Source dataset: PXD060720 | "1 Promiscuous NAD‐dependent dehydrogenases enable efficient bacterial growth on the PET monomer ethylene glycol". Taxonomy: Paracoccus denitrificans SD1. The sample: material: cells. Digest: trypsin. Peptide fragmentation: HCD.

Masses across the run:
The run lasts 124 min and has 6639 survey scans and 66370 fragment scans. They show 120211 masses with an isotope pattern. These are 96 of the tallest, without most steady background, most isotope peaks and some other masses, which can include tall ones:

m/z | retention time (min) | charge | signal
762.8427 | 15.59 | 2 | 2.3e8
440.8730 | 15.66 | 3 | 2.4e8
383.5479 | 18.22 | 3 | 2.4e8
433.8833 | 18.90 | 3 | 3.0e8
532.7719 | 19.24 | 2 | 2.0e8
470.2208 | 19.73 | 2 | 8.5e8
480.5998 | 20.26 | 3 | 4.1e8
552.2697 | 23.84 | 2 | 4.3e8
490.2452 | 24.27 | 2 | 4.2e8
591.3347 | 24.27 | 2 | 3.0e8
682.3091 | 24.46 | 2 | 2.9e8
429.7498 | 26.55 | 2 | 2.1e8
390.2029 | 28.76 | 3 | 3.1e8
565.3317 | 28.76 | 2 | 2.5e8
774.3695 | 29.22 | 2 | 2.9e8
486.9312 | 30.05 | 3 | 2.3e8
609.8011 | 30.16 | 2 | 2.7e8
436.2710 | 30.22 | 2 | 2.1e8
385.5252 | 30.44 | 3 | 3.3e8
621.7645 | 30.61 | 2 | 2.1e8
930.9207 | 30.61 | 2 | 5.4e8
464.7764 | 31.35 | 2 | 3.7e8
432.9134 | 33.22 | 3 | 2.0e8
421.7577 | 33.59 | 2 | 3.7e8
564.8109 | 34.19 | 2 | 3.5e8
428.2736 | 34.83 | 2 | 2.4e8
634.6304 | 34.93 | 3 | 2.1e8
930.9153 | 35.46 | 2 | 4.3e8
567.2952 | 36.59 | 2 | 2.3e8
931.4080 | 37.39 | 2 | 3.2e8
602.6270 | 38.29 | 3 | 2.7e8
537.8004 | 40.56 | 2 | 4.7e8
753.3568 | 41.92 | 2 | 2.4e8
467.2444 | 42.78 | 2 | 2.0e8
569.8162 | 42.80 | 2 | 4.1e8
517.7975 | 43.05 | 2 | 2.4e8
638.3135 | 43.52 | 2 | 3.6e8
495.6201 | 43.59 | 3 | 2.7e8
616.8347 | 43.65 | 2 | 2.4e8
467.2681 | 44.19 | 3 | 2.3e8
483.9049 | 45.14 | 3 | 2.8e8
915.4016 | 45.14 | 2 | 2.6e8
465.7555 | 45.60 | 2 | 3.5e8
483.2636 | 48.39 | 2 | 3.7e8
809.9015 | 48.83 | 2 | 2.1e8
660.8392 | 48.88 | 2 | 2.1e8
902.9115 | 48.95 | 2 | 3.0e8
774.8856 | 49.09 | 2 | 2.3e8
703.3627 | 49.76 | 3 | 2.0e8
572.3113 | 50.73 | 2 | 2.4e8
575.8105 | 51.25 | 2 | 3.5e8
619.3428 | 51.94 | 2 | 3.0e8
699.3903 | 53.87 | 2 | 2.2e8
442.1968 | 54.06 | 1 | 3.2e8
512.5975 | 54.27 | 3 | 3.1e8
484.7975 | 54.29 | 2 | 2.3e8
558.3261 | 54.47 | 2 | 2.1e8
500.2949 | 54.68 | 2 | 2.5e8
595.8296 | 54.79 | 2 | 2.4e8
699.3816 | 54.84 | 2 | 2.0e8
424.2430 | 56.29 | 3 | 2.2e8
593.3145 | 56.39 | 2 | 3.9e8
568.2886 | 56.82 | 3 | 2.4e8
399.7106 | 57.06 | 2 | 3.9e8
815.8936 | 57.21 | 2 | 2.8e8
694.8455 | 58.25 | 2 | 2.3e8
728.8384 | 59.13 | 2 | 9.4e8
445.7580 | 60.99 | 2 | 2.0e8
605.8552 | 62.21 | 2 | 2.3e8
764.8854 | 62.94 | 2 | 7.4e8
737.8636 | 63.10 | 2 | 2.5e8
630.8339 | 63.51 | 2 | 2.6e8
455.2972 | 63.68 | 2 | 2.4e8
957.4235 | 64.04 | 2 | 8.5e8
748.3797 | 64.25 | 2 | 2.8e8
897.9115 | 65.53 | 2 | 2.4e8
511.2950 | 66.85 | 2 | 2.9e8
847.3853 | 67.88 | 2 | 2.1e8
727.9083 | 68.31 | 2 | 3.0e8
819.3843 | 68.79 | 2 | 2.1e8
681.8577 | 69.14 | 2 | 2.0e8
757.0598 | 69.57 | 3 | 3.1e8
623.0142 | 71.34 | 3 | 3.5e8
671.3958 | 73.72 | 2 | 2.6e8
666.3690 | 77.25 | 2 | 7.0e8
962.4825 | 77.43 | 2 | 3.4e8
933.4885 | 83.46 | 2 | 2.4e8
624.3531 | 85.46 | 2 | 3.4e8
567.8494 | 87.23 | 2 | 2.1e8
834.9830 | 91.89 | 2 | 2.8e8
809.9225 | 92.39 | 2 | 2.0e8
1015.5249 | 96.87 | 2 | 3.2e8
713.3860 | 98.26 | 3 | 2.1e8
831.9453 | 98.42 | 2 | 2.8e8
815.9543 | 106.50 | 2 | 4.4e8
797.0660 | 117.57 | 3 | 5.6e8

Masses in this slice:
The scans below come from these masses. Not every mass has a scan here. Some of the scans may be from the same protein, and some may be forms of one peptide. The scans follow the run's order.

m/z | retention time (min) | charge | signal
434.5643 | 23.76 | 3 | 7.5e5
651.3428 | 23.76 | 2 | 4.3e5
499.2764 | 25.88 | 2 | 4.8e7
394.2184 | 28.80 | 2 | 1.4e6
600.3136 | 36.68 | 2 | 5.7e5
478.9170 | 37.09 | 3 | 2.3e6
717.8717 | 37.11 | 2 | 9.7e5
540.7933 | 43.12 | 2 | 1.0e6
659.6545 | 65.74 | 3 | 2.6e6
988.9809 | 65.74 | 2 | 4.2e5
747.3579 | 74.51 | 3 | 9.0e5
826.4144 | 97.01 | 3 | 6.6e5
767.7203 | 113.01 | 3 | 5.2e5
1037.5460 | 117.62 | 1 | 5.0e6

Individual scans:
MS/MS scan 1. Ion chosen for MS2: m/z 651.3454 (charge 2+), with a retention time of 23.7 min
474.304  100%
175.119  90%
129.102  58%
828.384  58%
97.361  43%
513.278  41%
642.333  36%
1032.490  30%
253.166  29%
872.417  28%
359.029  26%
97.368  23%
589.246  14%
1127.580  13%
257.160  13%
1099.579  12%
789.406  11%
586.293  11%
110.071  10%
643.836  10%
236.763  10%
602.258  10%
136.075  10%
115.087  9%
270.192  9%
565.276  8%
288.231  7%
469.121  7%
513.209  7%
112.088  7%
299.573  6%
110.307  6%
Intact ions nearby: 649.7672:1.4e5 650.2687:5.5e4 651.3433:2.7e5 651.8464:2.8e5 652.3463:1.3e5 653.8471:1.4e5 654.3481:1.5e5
Explained peaks: 175.119 [y1 +R] | 474.304 [y4 +SLV] | 789.406 [y7 +EAD] | 1032.490 [y9 +QD] | 270.192 [b2 +LR] | 513.278 [b4 +QD] | 828.384 [b7 +EAD] | 1127.580 [b10 +SLV] | 257.160 [y2-NH3] | 586.293 [y10-NH3++] | 253.166 [b2-NH3] | 1099.579 [a10] | 112.088 [imm R-NH3]
Assignment: LRQDEADSLVR, 99%

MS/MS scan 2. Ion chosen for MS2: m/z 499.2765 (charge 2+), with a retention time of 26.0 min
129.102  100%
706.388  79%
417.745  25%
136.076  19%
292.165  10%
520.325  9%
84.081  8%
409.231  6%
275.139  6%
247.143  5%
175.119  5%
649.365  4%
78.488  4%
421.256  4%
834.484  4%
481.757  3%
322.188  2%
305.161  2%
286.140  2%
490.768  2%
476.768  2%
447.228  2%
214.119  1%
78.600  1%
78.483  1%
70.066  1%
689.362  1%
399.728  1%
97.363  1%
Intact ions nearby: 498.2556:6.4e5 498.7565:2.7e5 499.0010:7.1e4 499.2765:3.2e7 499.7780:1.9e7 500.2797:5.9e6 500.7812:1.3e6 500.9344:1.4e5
Explained peaks: 175.119 [y1 +R] | 322.188 [y2 +F] | 421.256 [y3 +V] | 520.325 [y4 +V] | 649.365 [y5 +E] | 706.388 [y6 +G] | 834.484 [y7 +K] | 417.745 [y7++] | 292.165 [b2 +YK] | 305.161 [y2-NH3] | 689.362 [y6-NH3] | 409.231 [y7-NH3++] | 275.139 [b2-NH3] | 490.768 [prec-NH3++] | 247.143 [int. VF] | 286.140 [int. GEV] | 84.081 [imm K-NH3] | 136.076 [imm Y]
Assignment: YKGEVVFR, 99%

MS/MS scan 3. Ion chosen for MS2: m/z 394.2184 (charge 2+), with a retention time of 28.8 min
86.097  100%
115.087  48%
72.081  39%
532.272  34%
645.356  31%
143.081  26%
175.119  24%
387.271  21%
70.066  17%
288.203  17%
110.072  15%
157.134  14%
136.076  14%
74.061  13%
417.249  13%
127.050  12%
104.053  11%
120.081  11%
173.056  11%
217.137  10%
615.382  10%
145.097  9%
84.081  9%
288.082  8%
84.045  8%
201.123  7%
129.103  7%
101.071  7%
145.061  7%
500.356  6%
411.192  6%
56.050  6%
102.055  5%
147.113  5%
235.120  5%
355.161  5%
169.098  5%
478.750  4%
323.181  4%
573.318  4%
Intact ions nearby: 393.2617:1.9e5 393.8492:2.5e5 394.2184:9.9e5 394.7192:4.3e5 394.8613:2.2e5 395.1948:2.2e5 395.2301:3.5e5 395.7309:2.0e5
Explained peaks: 175.119 [y1 +R] | 288.203 [y2 +L] | 417.249 [y3 +E] | 532.272 [y4 +D] | 645.356 [y5 +L] | 323.181 [y5++] | 143.081 [b2 +AA] | 115.087 [a2] | 84.045 [imm E-H2O] | 86.097 [imm L/I] | 102.055 [imm E]
Assignment: AALDELR, 99%

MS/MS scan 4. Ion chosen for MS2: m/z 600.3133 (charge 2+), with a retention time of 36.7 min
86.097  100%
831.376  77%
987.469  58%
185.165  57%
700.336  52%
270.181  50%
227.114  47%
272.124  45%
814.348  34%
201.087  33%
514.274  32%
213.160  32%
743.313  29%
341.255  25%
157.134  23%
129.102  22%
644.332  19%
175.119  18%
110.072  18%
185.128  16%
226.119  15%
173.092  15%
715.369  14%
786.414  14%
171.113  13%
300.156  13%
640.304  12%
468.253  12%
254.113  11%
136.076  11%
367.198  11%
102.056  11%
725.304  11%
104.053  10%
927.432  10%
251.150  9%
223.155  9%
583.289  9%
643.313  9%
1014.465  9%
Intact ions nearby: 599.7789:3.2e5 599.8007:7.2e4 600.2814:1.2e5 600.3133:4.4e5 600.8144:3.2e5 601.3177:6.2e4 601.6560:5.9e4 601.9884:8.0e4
Explained peaks: 175.119 [y1 +R] | 514.274 [y5] | 643.313 [y6 +E] | 700.336 [y7 +G] | 831.376 [y8 +M] | 987.469 [y10 +GV] | 213.160 [b2 +VL] | 270.181 [b3 +G] | 814.348 [y8-NH3] | 185.165 [a2] | 86.097 [imm L/I] | 102.056 [imm E] | 104.053 [imm M]
Assignment: VLGVMGEGPNAR, 99%
Probably mixed in: VAEIAAPIDGSR/2 at m/z 599.82, with 171.113 [b2] | 300.156 [b3] | 644.332 [y6] | 715.369 [y7] | 786.414 [y8]

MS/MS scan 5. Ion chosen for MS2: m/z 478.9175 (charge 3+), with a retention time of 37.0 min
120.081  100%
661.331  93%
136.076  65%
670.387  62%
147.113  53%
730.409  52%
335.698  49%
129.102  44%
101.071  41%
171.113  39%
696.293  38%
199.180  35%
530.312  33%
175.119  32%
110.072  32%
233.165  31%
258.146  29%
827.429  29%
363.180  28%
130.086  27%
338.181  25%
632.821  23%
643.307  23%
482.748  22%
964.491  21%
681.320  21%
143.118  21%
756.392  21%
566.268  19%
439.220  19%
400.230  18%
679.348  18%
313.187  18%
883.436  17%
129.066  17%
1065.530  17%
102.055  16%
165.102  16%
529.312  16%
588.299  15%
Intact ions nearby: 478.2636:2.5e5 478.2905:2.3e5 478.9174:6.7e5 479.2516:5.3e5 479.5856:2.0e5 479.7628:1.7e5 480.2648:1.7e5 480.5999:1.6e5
Explained peaks: 147.113 [y1 +K] | 439.220 [y3 +YE] | 643.307 [y5 +GF] | 756.392 [y6 +I] | 827.429 [y7 +A] | 964.491 [y8 +H] | 482.748 [y8++] | 1065.530 [y9 +T] | 632.821 [y11++ +AQ] | 661.331 [y12++ +G] | 171.113 [b2 +LG] | 679.348 [b7] | 129.102 [y1-H2O] | 130.086 [y1-NH3] | 258.146 [y2-H2O] | 588.299 [y10-H2O++] | 143.118 [a2] | 129.066 [int. GA] | 101.071 [imm Q] | 102.055 [imm E] | 110.072 [imm H] | 120.081 [imm F] | 136.076 [imm Y]
Assignment: LGAQTHAIGFYEK, 99%

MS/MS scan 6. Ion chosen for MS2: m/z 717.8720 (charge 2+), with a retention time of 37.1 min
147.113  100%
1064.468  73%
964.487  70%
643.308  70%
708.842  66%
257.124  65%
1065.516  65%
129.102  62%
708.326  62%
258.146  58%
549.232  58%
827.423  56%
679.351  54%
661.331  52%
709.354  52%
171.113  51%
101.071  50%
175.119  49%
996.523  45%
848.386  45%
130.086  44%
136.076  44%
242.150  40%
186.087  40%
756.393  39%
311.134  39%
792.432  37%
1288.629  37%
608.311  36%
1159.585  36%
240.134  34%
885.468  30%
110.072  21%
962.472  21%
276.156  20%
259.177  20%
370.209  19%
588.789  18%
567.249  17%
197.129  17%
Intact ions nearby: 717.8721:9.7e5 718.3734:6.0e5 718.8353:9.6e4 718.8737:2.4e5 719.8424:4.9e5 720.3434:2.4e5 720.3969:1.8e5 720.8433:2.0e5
Same neutral mass as scan 5, in a different charge state and at about the same time. Recurring here: that scan's b2, b7, y1, y5, y6, y7, y8 and y12++.
Explained peaks: 147.113 [y1 +K] | 276.156 [y2 +E] | 643.308 [y5 +GFY] | 756.393 [y6 +I] | 827.423 [y7 +A] | 964.487 [y8 +H] | 661.331 [y12++] | 171.113 [b2 +LG] | 242.150 [b3 +A] | 370.209 [b4 +Q] | 608.311 [b6 +TH] | 679.351 [b7 +A] | 792.432 [b8 +I] | 996.523 [b10 +GF] | 1159.585 [b11 +Y] | 1288.629 [b12 +E] | 129.102 [y1-H2O] | 130.086 [y1-NH3] | 258.146 [y2-H2O] | 588.789 [y10-NH3++] | 709.354 [prec-NH3++] | 257.124 [int. GAQ] | 101.071 [imm Q] | 110.072 [imm H] | 136.076 [imm Y]
Assignment: LGAQTHAIGFYEK, 99%

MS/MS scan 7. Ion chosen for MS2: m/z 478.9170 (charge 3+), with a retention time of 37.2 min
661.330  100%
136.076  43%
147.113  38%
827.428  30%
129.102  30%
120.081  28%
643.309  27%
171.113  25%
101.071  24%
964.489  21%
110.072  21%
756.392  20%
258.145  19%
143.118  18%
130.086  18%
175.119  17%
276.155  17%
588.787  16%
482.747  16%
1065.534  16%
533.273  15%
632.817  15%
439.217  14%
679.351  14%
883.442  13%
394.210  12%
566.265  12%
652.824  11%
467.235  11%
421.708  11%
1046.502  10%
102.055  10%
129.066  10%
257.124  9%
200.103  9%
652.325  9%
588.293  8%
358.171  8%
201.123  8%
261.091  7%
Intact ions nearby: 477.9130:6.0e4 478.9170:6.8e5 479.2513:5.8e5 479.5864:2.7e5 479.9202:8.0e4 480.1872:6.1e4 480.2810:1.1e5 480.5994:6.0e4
Same neutral mass as scan 6, in a different charge state and at about the same time. Shared peaks include that scan's b7, y1, y2, y5, y6, y7, y8 and y12++.
Explained peaks: 147.113 [y1 +K] | 276.155 [y2 +E] | 439.217 [y3 +Y] | 643.309 [y5 +GF] | 756.392 [y6 +I] | 827.428 [y7 +A] | 964.489 [y8 +H] | 482.747 [y8++] | 1065.534 [y9 +T] | 533.273 [y9++] | 632.817 [y11++ +AQ] | 661.330 [y12++ +G] | 171.113 [b2 +LG] | 679.351 [b7] | 129.102 [y1-H2O] | 130.086 [y1-NH3] | 258.145 [y2-H2O] | 588.293 [y10-H2O++] | 588.787 [y10-NH3++] | 652.325 [y12-H2O++] | 143.118 [a2] | 129.066 [int. GA] | 200.103 [int. AQ] | 257.124 [int. GAQ] | 358.171 [int. GAQT] | 101.071 [imm Q] | 102.055 [imm E] | 110.072 [imm H] | 120.081 [imm F] | 136.076 [imm Y] | 652.824 [y12-H2O++ isotope]
Assignment: LGAQTHAIGFYEK, 99%

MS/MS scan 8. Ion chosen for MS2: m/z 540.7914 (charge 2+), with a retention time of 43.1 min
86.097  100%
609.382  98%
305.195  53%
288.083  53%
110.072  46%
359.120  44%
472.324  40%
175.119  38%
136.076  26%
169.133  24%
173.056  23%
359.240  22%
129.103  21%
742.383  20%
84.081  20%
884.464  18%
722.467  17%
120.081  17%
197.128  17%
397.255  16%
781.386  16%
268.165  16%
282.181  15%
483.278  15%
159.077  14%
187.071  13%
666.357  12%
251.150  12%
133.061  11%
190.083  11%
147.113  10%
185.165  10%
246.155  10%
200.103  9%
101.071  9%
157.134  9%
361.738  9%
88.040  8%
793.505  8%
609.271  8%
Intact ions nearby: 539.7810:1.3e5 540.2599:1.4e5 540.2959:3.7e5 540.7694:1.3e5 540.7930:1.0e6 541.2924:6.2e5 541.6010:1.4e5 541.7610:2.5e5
Explained peaks: 175.119 [y1 +R] | 246.155 [y2 +A] | 359.240 [y3 +L] | 472.324 [y4 +L] | 609.382 [y5 +H] | 305.195 [y5++] | 722.467 [y6 +I] | 361.738 [y6++] | 793.505 [y7 +A] | 397.255 [y7++] | 483.278 [y9++ +GD] | 173.056 [b2 +DG] | 288.083 [b3 +D] | 359.120 [b4 +A] | 88.040 [a1] | 159.077 [int. DA-CO] | 187.071 [int. DA] | 251.150 [int. IH] | 86.097 [imm L/I] | 110.072 [imm H]
Assignment: DGDAIHLLAR, 99%

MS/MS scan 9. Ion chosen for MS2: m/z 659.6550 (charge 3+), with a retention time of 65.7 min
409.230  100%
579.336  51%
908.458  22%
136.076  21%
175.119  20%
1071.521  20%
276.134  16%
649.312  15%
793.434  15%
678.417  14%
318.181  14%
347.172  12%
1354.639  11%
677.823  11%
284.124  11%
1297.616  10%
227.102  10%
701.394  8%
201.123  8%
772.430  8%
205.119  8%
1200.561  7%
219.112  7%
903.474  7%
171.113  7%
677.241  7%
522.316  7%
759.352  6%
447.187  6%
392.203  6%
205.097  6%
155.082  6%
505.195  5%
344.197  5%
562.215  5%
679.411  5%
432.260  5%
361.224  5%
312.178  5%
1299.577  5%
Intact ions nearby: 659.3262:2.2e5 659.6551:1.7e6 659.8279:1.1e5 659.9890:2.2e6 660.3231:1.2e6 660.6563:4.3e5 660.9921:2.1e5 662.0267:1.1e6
Explained peaks: 175.119 [y1 +R] | 312.178 [y2 +H] | 409.230 [y3 +P] | 205.119 [y3++] | 522.316 [y4 +I] | 579.336 [y5 +G] | 793.434 [y7 +DV] | 908.458 [y8 +D] | 1071.521 [y9 +Y] | 1200.561 [y10 +E] | 1297.616 [y11 +P] | 649.312 [y11++] | 1354.639 [y12 +G] | 677.823 [y12++] | 759.352 [y13++ +Y] | 171.113 [b2 +LG] | 318.181 [b3 +F] | 392.203 [y3-NH3] | 155.082 [int. GP] | 205.097 [int. GF] | 219.112 [int. FA] | 227.102 [int. PE] | 276.134 [int. GFA] | 284.124 [int. GPE] | 347.172 [int. GFAA] | 447.187 [int. YGPE] | 505.195 [int. PEYD] | 136.076 [imm Y]
Assignment: LGFAAYGPEYDDVGIPHR, 99%

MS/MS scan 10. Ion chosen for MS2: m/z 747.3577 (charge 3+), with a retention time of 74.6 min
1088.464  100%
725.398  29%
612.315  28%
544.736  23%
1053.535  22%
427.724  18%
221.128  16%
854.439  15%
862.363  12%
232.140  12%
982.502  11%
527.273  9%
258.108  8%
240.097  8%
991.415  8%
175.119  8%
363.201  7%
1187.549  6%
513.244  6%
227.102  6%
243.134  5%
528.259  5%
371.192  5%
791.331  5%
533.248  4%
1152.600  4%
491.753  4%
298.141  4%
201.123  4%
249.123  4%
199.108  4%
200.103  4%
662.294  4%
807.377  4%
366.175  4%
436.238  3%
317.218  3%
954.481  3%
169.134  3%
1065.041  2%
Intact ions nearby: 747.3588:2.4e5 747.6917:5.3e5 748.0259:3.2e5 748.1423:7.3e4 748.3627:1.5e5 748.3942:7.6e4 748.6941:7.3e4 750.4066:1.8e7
Explained peaks: 175.119 [y1 +R] | 232.140 [y2 +G] | 533.248 [y4 +WD] | 662.294 [y5 +E] | 791.331 [y6 +E] | 862.363 [y7 +A] | 991.415 [y8 +E] | 1088.464 [y9 +P] | 544.736 [y9++] | 366.175 [b3 +HEV] | 513.244 [b4 +F] | 612.315 [b5 +V] | 725.398 [b6 +I] | 363.201 [b6++] | 854.439 [b7 +E] | 427.724 [b7++] | 982.502 [b8 +Q] | 491.753 [b8++] | 1053.535 [b9 +A] | 527.273 [b9++] | 1152.600 [b10 +V] | 199.108 [int. PE-CO] | 200.103 [int. QA] | 227.102 [int. PE] | 240.097 [int. EQ-H2O] | 243.134 [int. IE] | 258.108 [int. EQ] | 298.141 [int. PEA] | 371.192 [int. IEQ]
Assignment: HEVFVIEQAVPEAEEWDGR, 99%

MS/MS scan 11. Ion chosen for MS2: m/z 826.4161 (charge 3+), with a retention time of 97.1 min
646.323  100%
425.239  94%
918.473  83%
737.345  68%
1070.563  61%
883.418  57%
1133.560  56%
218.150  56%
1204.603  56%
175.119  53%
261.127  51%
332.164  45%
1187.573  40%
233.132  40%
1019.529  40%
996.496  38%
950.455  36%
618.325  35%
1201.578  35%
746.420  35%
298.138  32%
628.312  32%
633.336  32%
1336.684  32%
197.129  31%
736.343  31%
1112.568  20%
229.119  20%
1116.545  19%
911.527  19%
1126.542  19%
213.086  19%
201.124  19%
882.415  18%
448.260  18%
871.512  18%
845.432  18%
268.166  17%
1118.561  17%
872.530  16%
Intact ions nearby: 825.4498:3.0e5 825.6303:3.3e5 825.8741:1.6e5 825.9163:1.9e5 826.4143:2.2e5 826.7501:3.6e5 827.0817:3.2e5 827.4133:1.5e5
Explained peaks: no assignments
Assignment: no confident match

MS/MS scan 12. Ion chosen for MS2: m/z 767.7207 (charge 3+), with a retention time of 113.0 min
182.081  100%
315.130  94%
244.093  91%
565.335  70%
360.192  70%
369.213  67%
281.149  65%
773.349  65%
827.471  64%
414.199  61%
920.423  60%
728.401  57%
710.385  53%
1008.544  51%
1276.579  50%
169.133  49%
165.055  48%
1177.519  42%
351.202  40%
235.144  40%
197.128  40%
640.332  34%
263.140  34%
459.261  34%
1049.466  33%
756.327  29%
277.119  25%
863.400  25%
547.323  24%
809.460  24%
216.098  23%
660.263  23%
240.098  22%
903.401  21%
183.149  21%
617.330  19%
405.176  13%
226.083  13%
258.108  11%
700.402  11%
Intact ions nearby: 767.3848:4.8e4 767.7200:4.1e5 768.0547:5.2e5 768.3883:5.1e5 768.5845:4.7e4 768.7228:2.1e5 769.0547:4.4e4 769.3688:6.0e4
Explained peaks: no assignments
Assignment: unassigned

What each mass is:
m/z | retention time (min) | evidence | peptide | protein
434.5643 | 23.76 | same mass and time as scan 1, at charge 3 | LRQDEADSLVR | Aldo/keto reductase (A1AY81)
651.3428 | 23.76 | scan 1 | LRQDEADSLVR | Aldo/keto reductase (A1AY81)
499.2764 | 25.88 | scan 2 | YKGEVVFR | rplF
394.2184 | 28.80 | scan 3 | AALDELR | GCN5-related N-acetyltransferase (A1B5Y3)
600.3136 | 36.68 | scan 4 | VLGVMGEGPNAR | Aldo/keto reductase (A1AY81)
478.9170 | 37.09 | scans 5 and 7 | LGAQTHAIGFYEK | GCN5-related N-acetyltransferase (A1B5Y3)
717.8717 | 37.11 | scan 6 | LGAQTHAIGFYEK | GCN5-related N-acetyltransferase (A1B5Y3)
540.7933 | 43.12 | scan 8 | DGDAIHLLAR | GCN5-related N-acetyltransferase (A1B5Y3)
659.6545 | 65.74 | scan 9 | LGFAAYGPEYDDVGIPHR | GCN5-related N-acetyltransferase (A1B5Y3)
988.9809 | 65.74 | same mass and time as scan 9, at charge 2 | LGFAAYGPEYDDVGIPHR | GCN5-related N-acetyltransferase (A1B5Y3)
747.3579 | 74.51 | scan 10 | HEVFVIEQAVPEAEEWDGR | GCN5-related N-acetyltransferase (A1B5Y3)
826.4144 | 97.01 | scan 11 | unknown | -
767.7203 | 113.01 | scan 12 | unknown | -
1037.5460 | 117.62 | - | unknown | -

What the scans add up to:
- Scans 1 and 4: 2 peptides of Aldo/keto reductase (Pden_0108, A1AY81). These scans cover residues 36-46 and 91-102 of its 345 residues.
- Scans 3, 5, 6, 7, 8, 9 and 10: 5 peptides of GCN5-related N-acetyltransferase (Pden_2843, A1B5Y3). These scans cover residues 16-44, 86-92 and 102-132 of its 139 residues.